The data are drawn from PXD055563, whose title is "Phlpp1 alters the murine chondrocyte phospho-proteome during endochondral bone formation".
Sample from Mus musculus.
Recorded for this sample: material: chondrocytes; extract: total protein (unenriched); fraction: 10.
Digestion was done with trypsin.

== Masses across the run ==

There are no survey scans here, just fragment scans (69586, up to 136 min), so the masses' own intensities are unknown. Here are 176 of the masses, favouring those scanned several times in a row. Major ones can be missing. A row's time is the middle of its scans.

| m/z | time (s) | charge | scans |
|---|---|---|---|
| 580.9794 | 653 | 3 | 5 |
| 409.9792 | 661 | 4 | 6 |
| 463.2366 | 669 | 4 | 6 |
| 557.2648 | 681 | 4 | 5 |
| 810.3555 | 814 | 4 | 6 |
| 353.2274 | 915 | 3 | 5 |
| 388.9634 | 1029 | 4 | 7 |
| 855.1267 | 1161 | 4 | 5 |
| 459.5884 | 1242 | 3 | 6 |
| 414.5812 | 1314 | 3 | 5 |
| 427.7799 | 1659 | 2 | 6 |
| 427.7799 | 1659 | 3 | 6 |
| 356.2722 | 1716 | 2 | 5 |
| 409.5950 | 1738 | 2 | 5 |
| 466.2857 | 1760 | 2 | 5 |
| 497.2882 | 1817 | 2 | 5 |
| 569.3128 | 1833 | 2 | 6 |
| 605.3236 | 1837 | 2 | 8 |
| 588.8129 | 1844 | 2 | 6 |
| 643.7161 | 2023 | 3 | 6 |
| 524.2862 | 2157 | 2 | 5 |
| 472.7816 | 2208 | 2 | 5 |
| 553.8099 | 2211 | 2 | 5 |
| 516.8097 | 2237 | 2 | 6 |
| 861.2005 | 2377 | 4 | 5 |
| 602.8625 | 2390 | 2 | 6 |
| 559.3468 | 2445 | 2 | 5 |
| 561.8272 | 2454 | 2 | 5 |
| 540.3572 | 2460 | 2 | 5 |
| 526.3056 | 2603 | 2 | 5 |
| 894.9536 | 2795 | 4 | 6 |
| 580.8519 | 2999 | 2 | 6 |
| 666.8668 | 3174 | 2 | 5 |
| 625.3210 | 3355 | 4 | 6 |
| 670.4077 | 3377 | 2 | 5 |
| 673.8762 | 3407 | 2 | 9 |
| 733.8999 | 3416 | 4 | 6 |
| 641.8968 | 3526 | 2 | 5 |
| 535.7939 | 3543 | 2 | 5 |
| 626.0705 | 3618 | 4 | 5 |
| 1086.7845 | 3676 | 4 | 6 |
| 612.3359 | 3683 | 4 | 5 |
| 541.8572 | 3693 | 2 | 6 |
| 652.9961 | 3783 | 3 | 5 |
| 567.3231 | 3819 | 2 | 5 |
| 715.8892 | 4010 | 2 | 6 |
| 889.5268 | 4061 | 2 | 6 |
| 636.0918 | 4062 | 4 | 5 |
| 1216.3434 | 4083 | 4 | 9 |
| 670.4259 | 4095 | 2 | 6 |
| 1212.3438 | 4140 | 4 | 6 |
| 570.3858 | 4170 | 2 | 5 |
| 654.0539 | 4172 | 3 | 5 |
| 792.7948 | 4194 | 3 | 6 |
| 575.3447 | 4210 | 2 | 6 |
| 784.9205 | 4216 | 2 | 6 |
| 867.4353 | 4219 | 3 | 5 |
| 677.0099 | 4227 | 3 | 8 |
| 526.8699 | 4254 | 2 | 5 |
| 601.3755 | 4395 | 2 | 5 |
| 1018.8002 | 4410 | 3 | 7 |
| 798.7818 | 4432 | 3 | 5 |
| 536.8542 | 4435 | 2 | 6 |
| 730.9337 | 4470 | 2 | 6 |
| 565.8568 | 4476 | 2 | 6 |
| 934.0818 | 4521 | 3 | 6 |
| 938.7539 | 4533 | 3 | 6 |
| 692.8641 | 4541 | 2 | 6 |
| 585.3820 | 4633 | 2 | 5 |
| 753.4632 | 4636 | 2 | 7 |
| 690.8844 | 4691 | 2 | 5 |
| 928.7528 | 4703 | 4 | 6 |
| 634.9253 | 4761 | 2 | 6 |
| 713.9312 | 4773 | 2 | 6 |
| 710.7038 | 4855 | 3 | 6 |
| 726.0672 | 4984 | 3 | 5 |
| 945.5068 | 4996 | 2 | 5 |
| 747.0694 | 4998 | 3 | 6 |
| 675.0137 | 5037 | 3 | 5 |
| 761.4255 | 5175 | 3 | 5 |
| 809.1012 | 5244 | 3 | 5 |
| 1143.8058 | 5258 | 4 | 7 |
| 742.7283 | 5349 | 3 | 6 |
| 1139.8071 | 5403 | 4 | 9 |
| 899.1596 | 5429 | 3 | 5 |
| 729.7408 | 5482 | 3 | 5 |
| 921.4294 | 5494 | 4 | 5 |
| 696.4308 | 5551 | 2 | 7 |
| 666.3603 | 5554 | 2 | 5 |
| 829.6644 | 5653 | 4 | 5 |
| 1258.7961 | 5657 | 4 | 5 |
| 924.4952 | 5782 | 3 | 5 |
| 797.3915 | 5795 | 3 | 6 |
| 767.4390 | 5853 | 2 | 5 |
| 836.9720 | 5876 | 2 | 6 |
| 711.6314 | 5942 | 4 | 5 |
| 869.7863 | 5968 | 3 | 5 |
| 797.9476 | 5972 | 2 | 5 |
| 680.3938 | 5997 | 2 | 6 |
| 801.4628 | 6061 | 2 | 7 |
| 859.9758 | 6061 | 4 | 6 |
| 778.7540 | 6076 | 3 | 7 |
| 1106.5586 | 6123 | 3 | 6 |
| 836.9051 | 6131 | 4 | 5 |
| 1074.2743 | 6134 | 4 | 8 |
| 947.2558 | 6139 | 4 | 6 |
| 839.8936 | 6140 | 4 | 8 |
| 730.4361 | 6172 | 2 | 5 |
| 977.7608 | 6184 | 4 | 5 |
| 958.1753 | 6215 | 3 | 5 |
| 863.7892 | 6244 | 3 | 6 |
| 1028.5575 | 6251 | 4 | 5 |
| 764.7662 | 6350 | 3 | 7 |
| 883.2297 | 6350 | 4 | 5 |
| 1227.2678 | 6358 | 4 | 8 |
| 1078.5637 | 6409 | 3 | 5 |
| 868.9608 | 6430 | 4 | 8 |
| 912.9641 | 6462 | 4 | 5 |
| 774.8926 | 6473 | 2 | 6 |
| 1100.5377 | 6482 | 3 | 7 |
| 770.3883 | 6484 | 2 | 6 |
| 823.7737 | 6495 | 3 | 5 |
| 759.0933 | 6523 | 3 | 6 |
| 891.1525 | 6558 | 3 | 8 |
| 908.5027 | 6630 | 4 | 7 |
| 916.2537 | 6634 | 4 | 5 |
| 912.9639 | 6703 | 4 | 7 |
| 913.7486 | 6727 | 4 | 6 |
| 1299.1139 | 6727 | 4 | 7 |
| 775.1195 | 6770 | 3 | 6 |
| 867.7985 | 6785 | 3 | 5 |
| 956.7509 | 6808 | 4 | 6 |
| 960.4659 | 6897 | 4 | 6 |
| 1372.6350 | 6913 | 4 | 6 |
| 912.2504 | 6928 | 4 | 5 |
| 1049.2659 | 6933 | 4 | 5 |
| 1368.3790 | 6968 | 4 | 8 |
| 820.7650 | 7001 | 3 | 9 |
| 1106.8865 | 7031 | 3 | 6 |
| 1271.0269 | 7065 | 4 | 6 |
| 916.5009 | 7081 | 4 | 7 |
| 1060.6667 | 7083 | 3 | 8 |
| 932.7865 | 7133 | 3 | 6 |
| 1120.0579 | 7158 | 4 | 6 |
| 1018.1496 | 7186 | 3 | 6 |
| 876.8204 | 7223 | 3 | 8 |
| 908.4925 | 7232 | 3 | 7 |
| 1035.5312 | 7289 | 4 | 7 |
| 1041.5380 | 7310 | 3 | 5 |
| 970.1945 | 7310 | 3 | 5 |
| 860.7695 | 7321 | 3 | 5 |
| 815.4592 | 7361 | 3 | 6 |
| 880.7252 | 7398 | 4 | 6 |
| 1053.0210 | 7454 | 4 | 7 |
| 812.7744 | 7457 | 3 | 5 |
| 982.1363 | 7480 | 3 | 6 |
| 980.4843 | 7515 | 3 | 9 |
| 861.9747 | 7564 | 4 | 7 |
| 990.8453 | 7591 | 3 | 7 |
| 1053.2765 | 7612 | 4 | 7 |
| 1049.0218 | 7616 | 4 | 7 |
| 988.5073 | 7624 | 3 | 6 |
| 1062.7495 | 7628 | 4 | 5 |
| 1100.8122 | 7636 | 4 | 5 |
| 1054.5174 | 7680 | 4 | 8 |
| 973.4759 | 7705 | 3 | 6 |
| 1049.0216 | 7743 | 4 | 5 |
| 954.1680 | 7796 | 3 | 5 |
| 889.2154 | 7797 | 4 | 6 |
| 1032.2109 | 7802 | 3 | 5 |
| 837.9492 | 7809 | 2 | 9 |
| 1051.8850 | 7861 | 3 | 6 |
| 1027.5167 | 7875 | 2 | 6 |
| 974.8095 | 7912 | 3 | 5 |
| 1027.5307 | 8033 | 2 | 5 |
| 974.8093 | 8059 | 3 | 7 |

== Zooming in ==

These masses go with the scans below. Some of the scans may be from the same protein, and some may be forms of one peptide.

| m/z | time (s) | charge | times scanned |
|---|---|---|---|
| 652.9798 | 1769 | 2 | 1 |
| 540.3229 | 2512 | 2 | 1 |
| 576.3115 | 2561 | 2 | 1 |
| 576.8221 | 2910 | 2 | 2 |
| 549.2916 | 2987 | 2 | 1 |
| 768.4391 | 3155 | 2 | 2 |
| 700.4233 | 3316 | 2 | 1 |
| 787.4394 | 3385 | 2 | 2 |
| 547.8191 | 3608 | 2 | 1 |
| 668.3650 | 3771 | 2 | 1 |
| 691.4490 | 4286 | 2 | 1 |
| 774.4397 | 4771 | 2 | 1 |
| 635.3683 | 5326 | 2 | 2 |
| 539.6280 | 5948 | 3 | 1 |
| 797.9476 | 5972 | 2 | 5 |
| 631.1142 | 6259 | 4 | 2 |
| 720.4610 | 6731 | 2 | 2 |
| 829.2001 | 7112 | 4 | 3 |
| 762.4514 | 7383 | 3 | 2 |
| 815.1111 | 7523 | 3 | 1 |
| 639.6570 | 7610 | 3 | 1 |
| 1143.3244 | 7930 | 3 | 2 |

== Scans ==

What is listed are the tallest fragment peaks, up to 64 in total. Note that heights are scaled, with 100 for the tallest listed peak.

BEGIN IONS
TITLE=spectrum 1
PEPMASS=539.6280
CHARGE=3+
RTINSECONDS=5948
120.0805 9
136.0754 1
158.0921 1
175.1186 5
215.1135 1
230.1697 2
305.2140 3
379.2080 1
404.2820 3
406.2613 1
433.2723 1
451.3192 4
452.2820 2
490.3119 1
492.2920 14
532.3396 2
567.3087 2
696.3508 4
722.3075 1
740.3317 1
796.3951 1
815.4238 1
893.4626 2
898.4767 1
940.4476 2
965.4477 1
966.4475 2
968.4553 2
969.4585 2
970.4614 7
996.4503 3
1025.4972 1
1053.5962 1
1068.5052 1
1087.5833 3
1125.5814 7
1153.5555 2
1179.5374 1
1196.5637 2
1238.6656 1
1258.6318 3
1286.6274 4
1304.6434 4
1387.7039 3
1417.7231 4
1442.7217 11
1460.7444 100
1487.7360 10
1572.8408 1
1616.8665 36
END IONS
Rank 1: [+304.2071]-VQQTVQDLFGR with a sodium ion in place of a proton (+21.982 Da); the site is not settled - probable
Fragment assignments: imm. F at 120.0805, y1-NH3 at 158.0921, y1 at 175.1186, y2-NH3 at 215.1135, cleaved tag at 305.2140, y3 at 379.2080, b1 at 404.2820, y4 at 492.2920, b2 at 532.3396, y6-NH3 at 740.3317, y8-NH3 at 940.4476, y9-NH3 at 1068.5052, b7 at 1125.5814, y10-NH3 at 1196.5637, b8 at 1238.6656, parent at 1616.8665

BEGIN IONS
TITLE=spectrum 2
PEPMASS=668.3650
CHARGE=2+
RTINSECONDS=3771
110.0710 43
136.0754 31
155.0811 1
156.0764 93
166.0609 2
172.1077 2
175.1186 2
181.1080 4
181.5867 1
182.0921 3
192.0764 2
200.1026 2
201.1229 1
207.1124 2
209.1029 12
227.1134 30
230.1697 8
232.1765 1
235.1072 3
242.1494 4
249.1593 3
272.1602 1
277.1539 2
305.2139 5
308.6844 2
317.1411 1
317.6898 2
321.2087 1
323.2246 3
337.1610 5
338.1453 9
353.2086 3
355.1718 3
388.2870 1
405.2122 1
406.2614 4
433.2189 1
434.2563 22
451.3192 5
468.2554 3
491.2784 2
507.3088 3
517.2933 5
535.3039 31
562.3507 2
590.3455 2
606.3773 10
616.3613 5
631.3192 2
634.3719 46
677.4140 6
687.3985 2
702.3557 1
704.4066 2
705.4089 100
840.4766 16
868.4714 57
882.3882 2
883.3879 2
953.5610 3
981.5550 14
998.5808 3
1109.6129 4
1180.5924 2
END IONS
Rank 1: [+304.2071]-ETVAYLQAH - confident
Fragment assignments: imm. H at 110.0710, imm. Y at 136.0754, y1 at 156.0764, int(QA-CO) at 172.1077, int(QA) at 200.1026, int(TV) at 201.1229, int(AY-CO) at 207.1124, y2-H2O at 209.1029, y2 at 227.1134, int(AY) at 235.1072, int(LQ) at 242.1494, int(YL-CO) at 249.1593, int(TVA) at 272.1602, int(YL) at 277.1539, cleaved tag at 305.2139, y3-H2O at 337.1610, y3-NH3 at 338.1453, y3 at 355.1718, int(YLQ) at 405.2122, a1 at 406.2614, b1 at 434.2563, y4 at 468.2554, a2 at 507.3088, b2-H2O at 517.2933, b2 at 535.3039, a3 at 606.3773, b3-H2O at 616.3613, y5 at 631.3192, b3 at 634.3719, a4 at 677.4140, b4-H2O at 687.3985, y6 at 702.3557, b4 at 705.4089, a5 at 840.4766, b5 at 868.4714, a6 at 953.5610, b6 at 981.5550, b7 at 1109.6129

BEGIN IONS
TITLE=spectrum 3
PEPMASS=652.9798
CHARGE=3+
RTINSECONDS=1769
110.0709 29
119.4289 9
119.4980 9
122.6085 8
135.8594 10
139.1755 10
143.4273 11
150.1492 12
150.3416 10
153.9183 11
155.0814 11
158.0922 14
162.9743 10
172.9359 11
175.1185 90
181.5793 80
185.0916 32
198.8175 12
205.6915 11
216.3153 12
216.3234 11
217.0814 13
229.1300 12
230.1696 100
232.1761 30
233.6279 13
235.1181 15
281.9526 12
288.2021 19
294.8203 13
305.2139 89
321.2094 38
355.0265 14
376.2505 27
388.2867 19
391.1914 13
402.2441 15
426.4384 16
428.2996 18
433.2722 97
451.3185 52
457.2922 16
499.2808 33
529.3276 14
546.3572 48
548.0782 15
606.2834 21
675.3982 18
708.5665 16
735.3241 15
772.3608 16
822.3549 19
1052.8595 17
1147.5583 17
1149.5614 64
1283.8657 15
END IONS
Rank 1: [+304.2071]-QLENGGGSSSESQTDR with an M+1 precursor - confident
Fragment assignments: y1-NH3 at 158.0922, y1 at 175.1185, cleaved tag at 305.2139, y3 at 391.1914, b1 at 433.2722, b2-NH3 at 529.3276, b2 at 546.3572, y5 at 606.2834, b3 at 675.3982, y6 at 735.3241, y7 at 822.3549

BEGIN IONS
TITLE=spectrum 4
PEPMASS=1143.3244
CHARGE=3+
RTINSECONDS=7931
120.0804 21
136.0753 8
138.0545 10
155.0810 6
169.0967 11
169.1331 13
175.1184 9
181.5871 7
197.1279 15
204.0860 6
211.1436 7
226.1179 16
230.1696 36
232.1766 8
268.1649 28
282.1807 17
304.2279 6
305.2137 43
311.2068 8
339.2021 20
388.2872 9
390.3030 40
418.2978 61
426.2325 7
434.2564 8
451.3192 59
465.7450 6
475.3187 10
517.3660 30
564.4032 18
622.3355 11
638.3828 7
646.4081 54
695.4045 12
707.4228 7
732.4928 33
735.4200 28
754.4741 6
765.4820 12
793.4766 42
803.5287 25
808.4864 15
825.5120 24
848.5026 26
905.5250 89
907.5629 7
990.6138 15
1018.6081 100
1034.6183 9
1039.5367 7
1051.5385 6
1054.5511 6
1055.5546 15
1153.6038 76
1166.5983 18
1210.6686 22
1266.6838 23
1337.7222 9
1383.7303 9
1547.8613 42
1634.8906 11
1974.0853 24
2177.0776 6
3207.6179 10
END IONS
Rank 1: [+304.2071]-ETSLLGLPVAAVPGALSPLAIPNAAAAAAAAAAGR - probable
Fragment assignments: y1 at 175.1184, int(PGA) at 226.1179, int(GLP) at 268.1649, int(PLA) at 282.1807, cleaved tag at 305.2137, int(PVAA) at 339.2021, int(PGALS) at 426.2325, b1 at 434.2564, b3 at 622.3355, a4 at 707.4228, b4 at 735.4200, b5 at 848.5026, b6 at 905.5250, a7 at 990.6138, b7 at 1018.6081, y14 at 1153.6038, y15 at 1266.6838, y16 at 1337.7222, y18 at 1547.8613, y19 at 1634.8906

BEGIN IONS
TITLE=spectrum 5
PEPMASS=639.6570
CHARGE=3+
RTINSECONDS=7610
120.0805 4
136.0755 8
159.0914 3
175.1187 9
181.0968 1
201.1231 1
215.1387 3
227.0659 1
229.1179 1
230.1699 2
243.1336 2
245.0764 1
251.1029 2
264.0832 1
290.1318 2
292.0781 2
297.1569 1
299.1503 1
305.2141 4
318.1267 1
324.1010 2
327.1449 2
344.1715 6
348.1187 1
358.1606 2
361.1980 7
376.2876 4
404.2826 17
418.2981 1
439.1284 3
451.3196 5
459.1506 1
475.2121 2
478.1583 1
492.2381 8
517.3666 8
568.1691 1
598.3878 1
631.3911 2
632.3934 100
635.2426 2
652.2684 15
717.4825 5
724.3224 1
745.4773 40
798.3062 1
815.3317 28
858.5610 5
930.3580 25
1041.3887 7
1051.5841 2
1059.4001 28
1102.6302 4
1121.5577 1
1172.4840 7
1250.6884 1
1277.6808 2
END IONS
Rank 1: [+304.2071]-VLDILEDYC[+57.0215]MWR - confident
Fragment assignments: imm. Y at 136.0755, imm. W at 159.0914, y1 at 175.1187, int(LD-CO) at 201.1231, int(LE-CO) at 215.1387, int(ED-H2O) at 227.0659, int(LD) at 229.1179, int(LE) at 243.1336, int(ED) at 245.0764, int(C[+57.0215]M-CO) at 264.0832, int(C[+57.0215]M) at 292.0781, cleaved tag at 305.2141, y4-NH3(2+) at 318.1267, int(YC[+57.0215]) at 324.1010, y2-NH3 at 344.1715, int(LED) at 358.1606, y2 at 361.1980, a1 at 376.2876, b1 at 404.2826, int(DYC[+57.0215]) at 439.1284, y3-NH3 at 475.2121, int(C[+57.0215]MW) at 478.1583, y3 at 492.2381, b2 at 517.3666, int(EDYC[+57.0215]) at 568.1691, b3 at 632.3934, y4-NH3 at 635.2426, y4 at 652.2684, a4 at 717.4825, b4 at 745.4773, y5-NH3 at 798.3062, y5 at 815.3317, b5 at 858.5610, y6 at 930.3580, y7-H2O at 1041.3887, y7 at 1059.4001, b7 at 1102.6302, y8 at 1172.4840

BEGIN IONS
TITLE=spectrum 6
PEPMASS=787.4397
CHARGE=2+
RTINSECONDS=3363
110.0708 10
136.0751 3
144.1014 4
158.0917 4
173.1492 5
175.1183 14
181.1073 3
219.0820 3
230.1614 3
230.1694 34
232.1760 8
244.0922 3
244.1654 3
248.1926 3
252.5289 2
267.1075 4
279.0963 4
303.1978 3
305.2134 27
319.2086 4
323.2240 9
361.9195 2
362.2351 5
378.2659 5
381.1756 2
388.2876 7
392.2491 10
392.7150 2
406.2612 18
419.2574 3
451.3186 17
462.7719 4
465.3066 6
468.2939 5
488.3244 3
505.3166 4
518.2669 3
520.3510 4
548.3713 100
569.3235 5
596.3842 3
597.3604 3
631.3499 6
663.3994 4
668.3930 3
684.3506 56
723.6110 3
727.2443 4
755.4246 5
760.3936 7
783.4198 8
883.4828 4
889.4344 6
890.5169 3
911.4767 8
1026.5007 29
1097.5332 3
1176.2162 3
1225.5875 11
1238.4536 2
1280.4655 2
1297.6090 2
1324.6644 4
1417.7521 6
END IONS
Rank 1: [+304.2071]-TYDVQDPK[+304.2071] - confident
Fragment assignments: imm. Y at 136.0751, int(QD) at 244.0922, int(YD) at 279.0963, cleaved tag at 305.2134, a1 at 378.2659, b1 at 406.2612, y1 at 451.3186, y2 at 548.3713, b2 at 569.3235, y3 at 663.3994, b3 at 684.3506, a4 at 755.4246, b4 at 783.4198, a5 at 883.4828, y5 at 890.5169, b5 at 911.4767, b6 at 1026.5007

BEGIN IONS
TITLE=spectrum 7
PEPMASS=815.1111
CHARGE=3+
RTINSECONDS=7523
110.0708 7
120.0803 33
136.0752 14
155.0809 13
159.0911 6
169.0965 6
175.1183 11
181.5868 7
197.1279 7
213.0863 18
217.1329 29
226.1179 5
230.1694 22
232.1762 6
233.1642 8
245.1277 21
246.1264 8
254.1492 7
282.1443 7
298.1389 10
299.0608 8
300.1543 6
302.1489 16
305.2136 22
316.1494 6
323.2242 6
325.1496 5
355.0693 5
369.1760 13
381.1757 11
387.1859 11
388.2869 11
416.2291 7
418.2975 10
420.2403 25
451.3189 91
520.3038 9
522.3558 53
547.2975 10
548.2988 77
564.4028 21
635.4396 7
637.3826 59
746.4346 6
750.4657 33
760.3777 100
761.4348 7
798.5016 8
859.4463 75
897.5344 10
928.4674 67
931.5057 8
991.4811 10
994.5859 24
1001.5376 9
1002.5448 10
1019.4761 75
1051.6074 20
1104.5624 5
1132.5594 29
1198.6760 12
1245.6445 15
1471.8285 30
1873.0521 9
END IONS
Rank 1: [+304.2071]-DQPDVC[+57.0215]ILFGPFLDAK[+304.2071] - confident
Fragment assignments: imm. F at 120.0803, int(GP) at 155.0809, int(PD) at 213.0863, int(PF-CO) at 217.1329, int(QP) at 226.1179, int(PF) at 245.1277, int(LDA) at 300.1543, int(FGP) at 302.1489, cleaved tag at 305.2136, b1 at 420.2403, y1 at 451.3189, a2 at 520.3038, y2 at 522.3558, b2 at 548.2988, y3 at 637.3826, y4 at 750.4657, b4 at 760.3777, b5 at 859.4463, y5 at 897.5344, a6 at 991.4811, y6 at 994.5859, b6 at 1019.4761, y7 at 1051.6074, a7 at 1104.5624, b7 at 1132.5594, y8 at 1198.6760, b8 at 1245.6445

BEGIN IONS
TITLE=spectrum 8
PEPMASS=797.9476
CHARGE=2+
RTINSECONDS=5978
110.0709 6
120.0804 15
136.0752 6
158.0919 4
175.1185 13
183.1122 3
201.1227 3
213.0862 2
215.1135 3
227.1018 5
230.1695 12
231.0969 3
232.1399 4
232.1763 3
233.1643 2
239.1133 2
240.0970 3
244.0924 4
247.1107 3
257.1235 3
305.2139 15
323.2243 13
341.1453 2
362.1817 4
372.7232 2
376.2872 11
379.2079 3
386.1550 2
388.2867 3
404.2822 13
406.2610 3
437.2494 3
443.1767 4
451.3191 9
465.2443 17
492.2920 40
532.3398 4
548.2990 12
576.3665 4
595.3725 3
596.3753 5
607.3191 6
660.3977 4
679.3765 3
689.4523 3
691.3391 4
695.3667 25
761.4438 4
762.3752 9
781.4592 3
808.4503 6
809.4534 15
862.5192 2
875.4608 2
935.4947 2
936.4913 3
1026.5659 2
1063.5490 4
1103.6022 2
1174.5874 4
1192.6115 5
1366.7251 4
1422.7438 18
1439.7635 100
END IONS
Against scan 1, this peptide measures about 21.98 Da lighter. The peaks in common include that scan's b1, b2, y1, y3 and y4. Moved by the same mass: scan 1's b7 to 1103.6022.
Rank 1: [+304.2071]-VQQTVQDLFGR - confident
Fragment assignments: imm. F at 120.0804, y1-NH3 at 158.0919, y1 at 175.1185, y2-NH3 at 215.1135, y2 at 232.1399, cleaved tag at 305.2139, y3-NH3 at 362.1817, a1 at 376.2872, y3 at 379.2079, b1 at 404.2822, y4 at 492.2920, b2 at 532.3398, y5 at 607.3191, b3 at 660.3977, b4 at 761.4438, y8 at 935.4947, y9 at 1063.5490, b7 at 1103.6022, y10-NH3 at 1174.5874

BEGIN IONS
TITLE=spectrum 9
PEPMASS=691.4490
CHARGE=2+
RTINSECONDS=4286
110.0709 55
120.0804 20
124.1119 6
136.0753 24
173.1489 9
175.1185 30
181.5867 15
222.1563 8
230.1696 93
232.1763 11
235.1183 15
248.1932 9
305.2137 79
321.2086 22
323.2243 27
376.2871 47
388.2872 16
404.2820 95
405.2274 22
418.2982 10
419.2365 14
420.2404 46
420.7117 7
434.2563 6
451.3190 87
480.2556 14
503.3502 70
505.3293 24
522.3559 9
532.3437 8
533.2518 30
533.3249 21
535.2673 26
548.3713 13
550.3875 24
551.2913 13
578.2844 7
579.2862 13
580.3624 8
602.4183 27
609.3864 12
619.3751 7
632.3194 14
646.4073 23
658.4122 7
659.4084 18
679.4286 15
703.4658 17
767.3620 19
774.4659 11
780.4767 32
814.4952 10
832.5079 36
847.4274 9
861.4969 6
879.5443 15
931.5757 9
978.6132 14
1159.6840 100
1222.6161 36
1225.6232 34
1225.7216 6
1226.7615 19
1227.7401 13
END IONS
Rank 1: [+304.2071]-VVVTEVK[+304.2071] - confident
Fragment assignments: cleaved tag at 305.2137, a1 at 376.2871, b1 at 404.2820, y1 at 451.3190, b2 at 503.3502, y2 at 550.3875, b3 at 602.4183, y3 at 679.4286, b4 at 703.4658, y4 at 780.4767, b5-H2O at 814.4952, b5 at 832.5079, y5 at 879.5443, b6 at 931.5757, y6 at 978.6132
Apparently also in the isolation window: [+304.2071]-DLLQSAK[+304.2071] (2+), giving y2 at 522.3559, b2 at 533.3249, y3 at 609.3864, b3 at 646.4073, b4 at 774.4659, b5 at 861.4969

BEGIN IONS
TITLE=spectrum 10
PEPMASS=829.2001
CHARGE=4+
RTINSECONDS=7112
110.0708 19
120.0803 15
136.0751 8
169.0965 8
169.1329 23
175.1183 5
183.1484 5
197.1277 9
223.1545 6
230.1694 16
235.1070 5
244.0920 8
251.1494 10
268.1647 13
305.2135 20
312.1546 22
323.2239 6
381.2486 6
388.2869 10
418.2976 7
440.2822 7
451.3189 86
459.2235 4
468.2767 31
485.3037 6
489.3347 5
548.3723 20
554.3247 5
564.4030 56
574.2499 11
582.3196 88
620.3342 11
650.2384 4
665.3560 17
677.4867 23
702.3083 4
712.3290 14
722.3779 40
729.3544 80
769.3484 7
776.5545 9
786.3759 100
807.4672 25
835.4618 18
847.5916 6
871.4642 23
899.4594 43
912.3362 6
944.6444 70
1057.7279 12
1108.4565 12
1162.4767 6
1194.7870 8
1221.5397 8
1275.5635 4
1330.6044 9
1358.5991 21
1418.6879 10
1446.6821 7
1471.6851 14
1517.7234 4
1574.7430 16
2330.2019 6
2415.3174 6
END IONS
Rank 1: [+304.2071]-YNM[+15.9949]GLPVDFDQYNELHLPAVILK[+304.2071] - confident
Fragment assignments: imm. H at 110.0708, imm. F at 120.0803, imm. Y at 136.0751, int(PA) at 169.0965, int(PV-CO) at 169.1329, int(PV) at 197.1277, int(LH-CO) at 223.1545, int(DQ) at 244.0920, int(LH) at 251.1494, int(GLP) at 268.1647, cleaved tag at 305.2135, int(PVD) at 312.1546, int(LPAV) at 381.2486, a1 at 440.2822, y1 at 451.3189, int(PVDF) at 459.2235, b1 at 468.2767, a2 at 554.3247, y2 at 564.4030, int(PVDFD) at 574.2499, b2 at 582.3196, b3-CH4SO at 665.3560, y3 at 677.4867, int(PVDFDQ) at 702.3083, b3-NH3 at 712.3290, b4-CH4SO at 722.3779, b3 at 729.3544, b4-NH3 at 769.3484, y4 at 776.5545, b4 at 786.3759, b5-CH4SO at 835.4618, y5 at 847.5916, a5 at 871.4642, b5 at 899.4594, y6 at 944.6444, y7 at 1057.7279, y8 at 1194.7870, y18 at 2415.3174

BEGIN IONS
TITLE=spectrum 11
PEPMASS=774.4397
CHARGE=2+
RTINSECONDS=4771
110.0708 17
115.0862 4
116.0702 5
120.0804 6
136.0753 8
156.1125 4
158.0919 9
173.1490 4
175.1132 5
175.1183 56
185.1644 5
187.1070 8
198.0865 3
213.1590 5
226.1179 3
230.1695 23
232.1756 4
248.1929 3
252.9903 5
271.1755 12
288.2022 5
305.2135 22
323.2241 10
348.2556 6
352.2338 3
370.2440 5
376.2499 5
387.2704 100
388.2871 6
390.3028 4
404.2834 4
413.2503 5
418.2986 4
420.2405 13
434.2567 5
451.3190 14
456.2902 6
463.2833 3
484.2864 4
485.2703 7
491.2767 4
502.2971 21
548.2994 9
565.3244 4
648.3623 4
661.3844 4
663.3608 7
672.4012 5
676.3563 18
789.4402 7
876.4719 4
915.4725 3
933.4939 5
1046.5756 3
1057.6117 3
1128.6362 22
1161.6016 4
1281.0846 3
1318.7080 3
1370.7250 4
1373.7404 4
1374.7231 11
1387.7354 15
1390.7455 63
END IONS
Rank 1: [+304.2071]-DAGQISGLN[+0.9840]VLR - confident
Fragment assignments: y1-NH3 at 158.0919, y1 at 175.1183, int(VL-CO) at 185.1644, int(VL) at 213.1590, y2-NH3 at 271.1755, y2 at 288.2022, cleaved tag at 305.2135, y3-NH3 at 370.2440, y3 at 387.2704, b1 at 420.2405, a2 at 463.2833, y4-H2O at 484.2864, y4-NH3 at 485.2703, b2 at 491.2767, y4 at 502.2971, b3 at 548.2994, a4 at 648.3623, y6 at 672.4012, b4 at 676.3563, b5 at 789.4402, b6 at 876.4719, b7 at 933.4939, b8 at 1046.5756, y11 at 1128.6362, b9 at 1161.6016

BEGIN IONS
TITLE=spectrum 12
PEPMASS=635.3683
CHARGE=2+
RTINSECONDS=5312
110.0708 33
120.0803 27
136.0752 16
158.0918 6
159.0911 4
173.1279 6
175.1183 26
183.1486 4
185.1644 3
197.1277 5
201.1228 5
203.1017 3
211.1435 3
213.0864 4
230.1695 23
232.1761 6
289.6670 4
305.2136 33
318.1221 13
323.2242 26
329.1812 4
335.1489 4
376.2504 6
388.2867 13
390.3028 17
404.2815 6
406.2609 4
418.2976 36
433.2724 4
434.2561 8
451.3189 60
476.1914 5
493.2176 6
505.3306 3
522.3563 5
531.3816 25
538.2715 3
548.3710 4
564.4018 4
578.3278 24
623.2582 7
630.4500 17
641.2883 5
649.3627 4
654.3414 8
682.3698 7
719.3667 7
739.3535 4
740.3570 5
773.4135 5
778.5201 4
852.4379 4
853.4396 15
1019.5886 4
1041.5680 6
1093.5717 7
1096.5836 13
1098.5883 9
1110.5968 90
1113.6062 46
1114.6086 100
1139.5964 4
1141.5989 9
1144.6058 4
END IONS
Rank 1: [+304.2071]-IIVFSAC[+57.0215]R - confident
Fragment assignments: imm. F at 120.0803, y1-NH3 at 158.0918, y1 at 175.1183, cleaved tag at 305.2136, y2-NH3 at 318.1221, y2 at 335.1489, a1 at 390.3028, b1 at 418.2976, y4-NH3 at 476.1914, y4 at 493.2176, b2 at 531.3816, y5-NH3 at 623.2582, b3 at 630.4500, y6 at 739.3535, y7 at 852.4379

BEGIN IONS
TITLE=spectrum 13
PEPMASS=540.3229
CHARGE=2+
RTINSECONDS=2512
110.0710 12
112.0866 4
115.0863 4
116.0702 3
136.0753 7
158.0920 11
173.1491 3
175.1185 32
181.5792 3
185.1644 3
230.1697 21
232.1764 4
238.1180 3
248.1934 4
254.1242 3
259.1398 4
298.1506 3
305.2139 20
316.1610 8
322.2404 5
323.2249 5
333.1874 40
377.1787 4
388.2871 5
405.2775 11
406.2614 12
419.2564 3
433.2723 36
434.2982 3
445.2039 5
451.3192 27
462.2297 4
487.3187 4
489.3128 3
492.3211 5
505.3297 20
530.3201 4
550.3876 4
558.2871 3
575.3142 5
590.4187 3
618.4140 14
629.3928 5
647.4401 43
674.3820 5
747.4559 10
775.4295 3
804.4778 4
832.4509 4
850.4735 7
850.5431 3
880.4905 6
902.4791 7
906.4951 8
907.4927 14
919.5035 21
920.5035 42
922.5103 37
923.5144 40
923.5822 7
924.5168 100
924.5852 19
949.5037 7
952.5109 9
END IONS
Rank 1: [+304.2071]-TVIEGTR - confident
Fragment assignments: imm. R-NH3 at 112.0866, y1-NH3 at 158.0920, y1 at 175.1185, y2-NH3 at 259.1398, cleaved tag at 305.2139, y3-NH3 at 316.1610, y3 at 333.1874, b1 at 406.2614, y4-NH3 at 445.2039, y4 at 462.2297, b2-H2O at 487.3187, b2 at 505.3297, y5-NH3 at 558.2871, y5 at 575.3142, a3 at 590.4187, b3 at 618.4140, y6 at 674.3820, b4 at 747.4559, b5 at 804.4778

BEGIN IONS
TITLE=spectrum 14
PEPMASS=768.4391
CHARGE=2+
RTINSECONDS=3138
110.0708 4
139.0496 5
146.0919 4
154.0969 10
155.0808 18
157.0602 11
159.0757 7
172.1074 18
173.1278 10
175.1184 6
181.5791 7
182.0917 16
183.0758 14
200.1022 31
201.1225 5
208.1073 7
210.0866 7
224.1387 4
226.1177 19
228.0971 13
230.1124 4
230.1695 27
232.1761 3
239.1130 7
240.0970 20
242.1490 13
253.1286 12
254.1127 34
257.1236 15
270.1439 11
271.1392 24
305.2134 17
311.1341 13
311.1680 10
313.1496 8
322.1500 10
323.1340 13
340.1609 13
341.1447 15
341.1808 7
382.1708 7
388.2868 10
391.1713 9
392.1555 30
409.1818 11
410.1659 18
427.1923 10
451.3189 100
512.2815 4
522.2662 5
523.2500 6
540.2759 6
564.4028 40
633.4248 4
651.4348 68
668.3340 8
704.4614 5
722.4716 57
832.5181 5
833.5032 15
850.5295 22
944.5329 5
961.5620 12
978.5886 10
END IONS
Rank 1: QAASSLQQASLK[+304.2071] - confident
Fragment assignments: int(AS) at 159.0757, a2 at 172.1074, int(SL-CO) at 173.1278, b2-H2O at 182.0917, b2-NH3 at 183.0758, b2 at 200.1022, int(SL) at 201.1225, int(AAS) at 230.1124, int(LQ) at 242.1490, b3-H2O at 253.1286, b3-NH3 at 254.1127, int(QQ) at 257.1236, b3 at 271.1392, cleaved tag at 305.2134, b4-H2O at 340.1609, b4-NH3 at 341.1447, b5-H2O at 427.1923, y1 at 451.3189, b6-H2O at 540.2759, y2 at 564.4028, y3-H2O at 633.4248, y3 at 651.4348, b7-H2O at 668.3340, y4-H2O at 704.4614, y4 at 722.4716, y5-H2O at 832.5181, y5-NH3 at 833.5032, y5 at 850.5295, y6-NH3 at 961.5620, y6 at 978.5886

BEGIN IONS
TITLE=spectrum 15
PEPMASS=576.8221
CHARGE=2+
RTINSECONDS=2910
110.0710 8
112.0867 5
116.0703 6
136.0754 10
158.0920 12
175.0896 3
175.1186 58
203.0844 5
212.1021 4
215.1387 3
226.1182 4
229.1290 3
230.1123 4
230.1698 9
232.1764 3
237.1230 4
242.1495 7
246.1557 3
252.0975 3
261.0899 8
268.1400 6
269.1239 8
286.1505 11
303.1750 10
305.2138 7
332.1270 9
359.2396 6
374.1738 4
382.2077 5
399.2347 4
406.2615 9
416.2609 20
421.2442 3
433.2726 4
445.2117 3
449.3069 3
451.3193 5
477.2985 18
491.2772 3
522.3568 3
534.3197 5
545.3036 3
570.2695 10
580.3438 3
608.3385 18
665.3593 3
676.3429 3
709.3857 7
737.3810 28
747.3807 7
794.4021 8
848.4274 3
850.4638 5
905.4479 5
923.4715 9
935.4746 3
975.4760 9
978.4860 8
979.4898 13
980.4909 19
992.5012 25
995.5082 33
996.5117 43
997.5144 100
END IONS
Rank 1: [+304.2071]-TAMELQR - confident
Fragment assignments: imm. R-NH3 at 112.0867, y1-NH3 at 158.0920, y1 at 175.1186, y2-NH3 at 286.1505, y2 at 303.1750, cleaved tag at 305.2138, int(AME) at 332.1270, int(MEL) at 374.1738, y3-NH3 at 399.2347, b1 at 406.2615, y3 at 416.2609, int(AMEL) at 445.2117, a2 at 449.3069, b2 at 477.2985, y4 at 545.3036, a3 at 580.3438, b3 at 608.3385, y5 at 676.3429, a4 at 709.3857, b4 at 737.3810, y6 at 747.3807, b5 at 850.4638

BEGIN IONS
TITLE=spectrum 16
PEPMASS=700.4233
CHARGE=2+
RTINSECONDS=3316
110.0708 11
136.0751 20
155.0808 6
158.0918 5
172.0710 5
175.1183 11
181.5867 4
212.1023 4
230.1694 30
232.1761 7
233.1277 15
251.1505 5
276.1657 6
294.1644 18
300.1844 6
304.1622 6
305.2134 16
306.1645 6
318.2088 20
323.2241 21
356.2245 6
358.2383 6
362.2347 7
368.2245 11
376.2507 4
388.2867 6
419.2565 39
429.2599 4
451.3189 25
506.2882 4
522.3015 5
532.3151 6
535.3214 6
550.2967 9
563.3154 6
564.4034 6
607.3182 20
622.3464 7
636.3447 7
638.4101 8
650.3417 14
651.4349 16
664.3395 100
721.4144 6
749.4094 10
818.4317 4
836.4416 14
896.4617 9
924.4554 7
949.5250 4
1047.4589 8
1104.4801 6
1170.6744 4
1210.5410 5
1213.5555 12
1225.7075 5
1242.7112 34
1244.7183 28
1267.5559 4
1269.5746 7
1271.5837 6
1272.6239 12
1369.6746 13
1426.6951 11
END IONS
Rank 1: [+304.2071]-GGSGSVSLK[+304.2071] - confident
Fragment assignments: cleaved tag at 305.2134, b1 at 362.2347, b2 at 419.2565, y1 at 451.3189, b3 at 506.2882, b4 at 563.3154, y2 at 564.4034, a5 at 622.3464, b5 at 650.3417, y3 at 651.4349, a6 at 721.4144, b6 at 749.4094, b7-H2O at 818.4317, b7 at 836.4416, b8 at 949.5250

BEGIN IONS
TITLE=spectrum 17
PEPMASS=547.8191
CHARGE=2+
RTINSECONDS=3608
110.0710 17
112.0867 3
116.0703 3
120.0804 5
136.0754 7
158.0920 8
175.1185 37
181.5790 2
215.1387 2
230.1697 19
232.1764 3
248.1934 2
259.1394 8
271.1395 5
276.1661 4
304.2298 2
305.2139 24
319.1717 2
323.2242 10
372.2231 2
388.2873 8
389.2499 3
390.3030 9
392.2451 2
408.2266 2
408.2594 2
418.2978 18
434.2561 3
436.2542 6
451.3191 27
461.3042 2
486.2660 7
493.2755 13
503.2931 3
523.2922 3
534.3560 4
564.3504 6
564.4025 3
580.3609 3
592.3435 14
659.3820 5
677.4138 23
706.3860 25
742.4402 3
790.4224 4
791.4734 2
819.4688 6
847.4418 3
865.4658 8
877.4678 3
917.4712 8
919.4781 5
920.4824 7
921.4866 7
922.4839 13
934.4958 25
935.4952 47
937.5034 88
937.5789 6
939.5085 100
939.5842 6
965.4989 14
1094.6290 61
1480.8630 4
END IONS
Rank 1: [+304.2071]-MGVNLTR - confident
Fragment assignments: imm. R-NH3 at 112.0867, y1-NH3 at 158.0920, y1 at 175.1185, y2-NH3 at 259.1394, y2 at 276.1661, cleaved tag at 305.2139, y3-NH3 at 372.2231, y3 at 389.2499, a1 at 408.2594, b1 at 436.2542, y4-NH3 at 486.2660, b2 at 493.2755, y4 at 503.2931, a3 at 564.3504, b3 at 592.3435, y6 at 659.3820, b4 at 706.3860, a5 at 791.4734, b5 at 819.4688, parent at 1094.6290

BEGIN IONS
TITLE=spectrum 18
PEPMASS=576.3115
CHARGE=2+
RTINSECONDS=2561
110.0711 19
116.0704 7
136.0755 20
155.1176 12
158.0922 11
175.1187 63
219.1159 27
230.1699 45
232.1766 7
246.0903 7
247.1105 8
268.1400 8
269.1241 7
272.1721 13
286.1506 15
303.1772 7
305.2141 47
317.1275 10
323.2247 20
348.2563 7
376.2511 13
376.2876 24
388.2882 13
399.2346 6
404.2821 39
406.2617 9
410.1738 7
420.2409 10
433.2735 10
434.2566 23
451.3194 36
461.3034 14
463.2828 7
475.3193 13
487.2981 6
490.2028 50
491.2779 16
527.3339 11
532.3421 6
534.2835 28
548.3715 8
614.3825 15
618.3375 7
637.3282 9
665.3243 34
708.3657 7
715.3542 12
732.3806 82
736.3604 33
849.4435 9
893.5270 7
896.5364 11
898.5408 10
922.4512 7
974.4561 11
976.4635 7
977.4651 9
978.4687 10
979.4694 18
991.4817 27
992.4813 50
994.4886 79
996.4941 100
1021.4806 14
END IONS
Rank 1: [+304.2071]-DNMALQR - confident
Fragment assignments: y1-NH3 at 158.0922, y1 at 175.1187, y2-NH3 at 286.1506, y2 at 303.1772, cleaved tag at 305.2141, int(NMA) at 317.1275, y3-NH3 at 399.2346, b1 at 420.2409, y4 at 487.2981, b2 at 534.2835, y5 at 618.3375, a3 at 637.3282, b3 at 665.3243, a4 at 708.3657, y6-NH3 at 715.3542, y6 at 732.3806, b4 at 736.3604, b5 at 849.4435

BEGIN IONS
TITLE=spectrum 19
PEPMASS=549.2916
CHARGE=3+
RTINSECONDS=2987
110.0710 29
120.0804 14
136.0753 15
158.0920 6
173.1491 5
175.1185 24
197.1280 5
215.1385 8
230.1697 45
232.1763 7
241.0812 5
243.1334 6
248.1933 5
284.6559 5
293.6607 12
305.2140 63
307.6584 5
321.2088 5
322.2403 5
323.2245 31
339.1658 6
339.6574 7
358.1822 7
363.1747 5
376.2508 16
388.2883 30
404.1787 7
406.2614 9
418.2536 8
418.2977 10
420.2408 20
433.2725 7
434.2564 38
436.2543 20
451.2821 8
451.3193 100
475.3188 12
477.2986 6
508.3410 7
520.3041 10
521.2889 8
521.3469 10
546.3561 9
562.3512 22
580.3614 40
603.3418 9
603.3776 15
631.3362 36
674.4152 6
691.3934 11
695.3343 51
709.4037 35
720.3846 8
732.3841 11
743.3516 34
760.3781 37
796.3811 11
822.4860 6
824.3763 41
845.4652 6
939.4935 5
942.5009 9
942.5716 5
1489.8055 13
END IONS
Rank 1: [+304.2071]-ENM[+15.9949]ELEEK[+304.2071] - confident
Fragment assignments: cleaved tag at 305.2140, a1 at 406.2614, b1 at 434.2564, y1 at 451.3193, a2 at 520.3041, y2-H2O at 562.3512, y2 at 580.3614, b3-CH4SO at 631.3362, y3-H2O at 691.3934, b3 at 695.3343, y3 at 709.4037, b4-CH4SO at 760.3781, a4 at 796.3811, y4 at 822.4860, b4 at 824.3763

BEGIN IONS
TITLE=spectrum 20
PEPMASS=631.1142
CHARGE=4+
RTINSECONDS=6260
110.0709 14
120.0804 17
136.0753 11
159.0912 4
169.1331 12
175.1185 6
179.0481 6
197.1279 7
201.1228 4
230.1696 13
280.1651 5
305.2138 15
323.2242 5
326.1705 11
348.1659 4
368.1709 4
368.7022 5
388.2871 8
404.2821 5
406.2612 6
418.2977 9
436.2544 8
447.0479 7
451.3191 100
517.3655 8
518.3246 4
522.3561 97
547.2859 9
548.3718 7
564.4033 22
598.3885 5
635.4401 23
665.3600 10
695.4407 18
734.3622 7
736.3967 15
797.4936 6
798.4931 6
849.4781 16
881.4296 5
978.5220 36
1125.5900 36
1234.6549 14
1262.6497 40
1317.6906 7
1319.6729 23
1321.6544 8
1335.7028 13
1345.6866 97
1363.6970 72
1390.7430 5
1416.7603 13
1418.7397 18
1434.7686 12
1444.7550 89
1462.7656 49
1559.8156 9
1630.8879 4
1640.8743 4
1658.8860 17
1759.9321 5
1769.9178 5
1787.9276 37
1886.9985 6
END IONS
Rank 1: [+304.2071]-TMQALEFHTVPVEVLAK[+304.2071] - confident
Fragment assignments: imm. H at 110.0709, imm. F at 120.0804, int(VP-CO) at 169.1331, int(VP) at 197.1279, int(TV) at 201.1228, cleaved tag at 305.2138, int(PVE) at 326.1705, b1 at 406.2612, y1 at 451.3191, y2 at 522.3561, y3 at 635.4401, b3 at 665.3600, b4 at 736.3967, b5 at 849.4781, b6 at 978.5220, b7 at 1125.5900, a8 at 1234.6549, b8 at 1262.6497, a9 at 1335.7028, b9-H2O at 1345.6866, b9 at 1363.6970, a10 at 1434.7686, b10-H2O at 1444.7550, b10 at 1462.7656, b11 at 1559.8156, a12 at 1630.8879, b12-H2O at 1640.8743, b12 at 1658.8860, a13 at 1759.9321, b13-H2O at 1769.9178, b13 at 1787.9276, b14 at 1886.9985

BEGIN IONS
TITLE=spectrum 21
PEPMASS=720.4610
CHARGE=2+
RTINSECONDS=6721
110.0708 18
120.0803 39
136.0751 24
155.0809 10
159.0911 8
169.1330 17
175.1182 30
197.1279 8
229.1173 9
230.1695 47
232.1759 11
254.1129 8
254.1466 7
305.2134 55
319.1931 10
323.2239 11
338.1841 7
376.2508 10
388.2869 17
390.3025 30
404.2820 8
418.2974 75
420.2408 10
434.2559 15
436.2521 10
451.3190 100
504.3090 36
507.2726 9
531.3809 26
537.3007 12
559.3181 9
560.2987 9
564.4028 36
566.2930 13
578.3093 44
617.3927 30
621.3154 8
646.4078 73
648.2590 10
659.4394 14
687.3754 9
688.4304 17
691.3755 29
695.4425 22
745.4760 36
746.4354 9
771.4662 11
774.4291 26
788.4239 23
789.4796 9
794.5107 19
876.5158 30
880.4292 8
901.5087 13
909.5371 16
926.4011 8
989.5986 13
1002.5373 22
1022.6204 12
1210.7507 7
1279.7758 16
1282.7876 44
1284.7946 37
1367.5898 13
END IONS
Rank 1: [+304.2071]-ILDVMLK[+304.2071] - confident
Fragment assignments: cleaved tag at 305.2134, a1 at 390.3025, b1 at 418.2974, y1 at 451.3190, b2 at 531.3809, y2 at 564.4028, b3 at 646.4078, y3 at 695.4425, b4 at 745.4760, y4 at 794.5107, b5 at 876.5158, y5 at 909.5371, b6 at 989.5986, y6 at 1022.6204

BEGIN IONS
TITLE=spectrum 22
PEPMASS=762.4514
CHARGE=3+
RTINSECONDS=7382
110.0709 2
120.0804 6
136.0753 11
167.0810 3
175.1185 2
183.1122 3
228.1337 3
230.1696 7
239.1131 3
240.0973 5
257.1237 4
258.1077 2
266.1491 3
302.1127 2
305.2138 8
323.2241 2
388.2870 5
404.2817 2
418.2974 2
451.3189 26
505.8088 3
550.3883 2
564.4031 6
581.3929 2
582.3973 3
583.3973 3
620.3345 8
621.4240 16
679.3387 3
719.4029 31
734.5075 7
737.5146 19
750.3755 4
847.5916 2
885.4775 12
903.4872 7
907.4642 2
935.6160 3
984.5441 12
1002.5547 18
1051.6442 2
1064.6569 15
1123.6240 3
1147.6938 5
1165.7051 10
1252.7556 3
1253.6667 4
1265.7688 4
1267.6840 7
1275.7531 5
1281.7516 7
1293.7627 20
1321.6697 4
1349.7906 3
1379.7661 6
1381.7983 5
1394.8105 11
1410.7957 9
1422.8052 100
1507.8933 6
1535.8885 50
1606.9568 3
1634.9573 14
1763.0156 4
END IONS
Rank 1: [+304.2071]-WEVPSVYSSVILGIK[+304.2071] - confident
Fragment assignments: imm. Y at 136.0753, cleaved tag at 305.2138, y1 at 451.3189, y2 at 564.4031, b2 at 620.3345, y3 at 621.4240, b3 at 719.4029, y4 at 734.5075, y5 at 847.5916, b5-H2O at 885.4775, b5 at 903.4872, b6-H2O at 984.5441, b6 at 1002.5547, y9-H2O at 1265.7688, b9-H2O at 1321.6697

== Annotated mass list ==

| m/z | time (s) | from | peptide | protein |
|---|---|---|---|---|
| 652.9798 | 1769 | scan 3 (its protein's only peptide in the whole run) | [+304.2071]-QLENGGGSSSESQTDR with an M+1 precursor | Nup50 (rests on one peptide) |
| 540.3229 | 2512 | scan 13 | [+304.2071]-TVIEGTR | Pola2 |
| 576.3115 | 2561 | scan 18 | [+304.2071]-DNMALQR | Hspa9 |
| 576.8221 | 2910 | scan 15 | [+304.2071]-TAMELQR | Smarca5 |
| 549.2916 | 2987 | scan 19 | [+304.2071]-ENM[+15.9949]ELEEK[+304.2071] | Smarca5 |
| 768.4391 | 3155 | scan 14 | QAASSLQQASLK[+304.2071] | Hspa9 |
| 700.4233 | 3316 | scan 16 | [+304.2071]-GGSGSVSLK[+304.2071] | Pola2 |
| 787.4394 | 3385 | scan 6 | [+304.2071]-TYDVQDPK[+304.2071] | Odr4 |
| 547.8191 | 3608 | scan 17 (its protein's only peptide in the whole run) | [+304.2071]-MGVNLTR | Pycr2 (rests on one peptide) |
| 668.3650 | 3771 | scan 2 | [+304.2071]-ETVAYLQAH | Arhgap1 |
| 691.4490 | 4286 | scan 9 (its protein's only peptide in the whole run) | [+304.2071]-VVVTEVK[+304.2071] | Nup50 (rests on one peptide) |
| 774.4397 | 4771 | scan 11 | [+304.2071]-DAGQISGLN[+0.9840]VLR | Hspa9 |
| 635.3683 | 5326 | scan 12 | [+304.2071]-IIVFSAC[+57.0215]R | Arhgap1 |
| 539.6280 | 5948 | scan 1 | [+304.2071]-VQQTVQDLFGR + a sodium ion in place of a proton (+21.982 Da) (site open) | Hspa9 |
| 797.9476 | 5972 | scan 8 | [+304.2071]-VQQTVQDLFGR | Hspa9 |
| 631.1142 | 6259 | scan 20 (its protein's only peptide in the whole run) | [+304.2071]-TMQALEFHTVPVEVLAK[+304.2071] | Lgals3bp (rests on one peptide) |
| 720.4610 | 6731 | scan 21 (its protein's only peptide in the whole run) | [+304.2071]-ILDVMLK[+304.2071] | Ccdc134 (rests on one peptide) |
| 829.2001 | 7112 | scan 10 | [+304.2071]-YNM[+15.9949]GLPVDFDQYNELHLPAVILK[+304.2071] | Arhgap1 |
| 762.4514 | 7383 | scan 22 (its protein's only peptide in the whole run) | [+304.2071]-WEVPSVYSSVILGIK[+304.2071] | Ints8 (rests on one peptide) |
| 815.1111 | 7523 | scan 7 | [+304.2071]-DQPDVC[+57.0215]ILFGPFLDAK[+304.2071] | Pola2 |
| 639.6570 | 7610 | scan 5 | [+304.2071]-VLDILEDYC[+57.0215]MWR | Smarca5 |
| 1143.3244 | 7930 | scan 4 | [+304.2071]-ETSLLGLPVAAVPGALSPLAIPNAAAAAAAAAAGR | a variant or close relative of Ptbp2 |

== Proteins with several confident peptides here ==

- Scans 1, 8, 11, 14 and 18: 4 peptides of Stress-70 protein, mitochondrial (Hspa9, P38647). These scans cover residues 207-218, 301-307, 395-405 and 635-646 of its 679 residues.
- Scans 2, 10 and 12: 3 peptides of Rho GTPase-activating protein 1 (Arhgap1, Q5FWK3). These scans cover residues 85-92, 265-273 and 297-319 of its 439 residues.
- Scans 3 and 9: 2 peptides of Nuclear pore complex protein Nup50 (Nup50, Q9JIH2). These scans cover residues 199-214 and 345-351 of its 466 residues.
- Scans 5, 15 and 19: 3 peptides of SWI/SNF-related matrix-associated actin-dependent regulator of chromatin subfamily A member 5 (Smarca5, Q91ZW3). These scans cover residues 510-521, 992-998 and 1010-1017 of its 1051 residues.
- Scans 7, 13 and 16: 3 peptides of DNA polymerase alpha subunit B (Pola2, P33611). These scans cover residues 186-194, 370-385 and 408-414 of its 600 residues.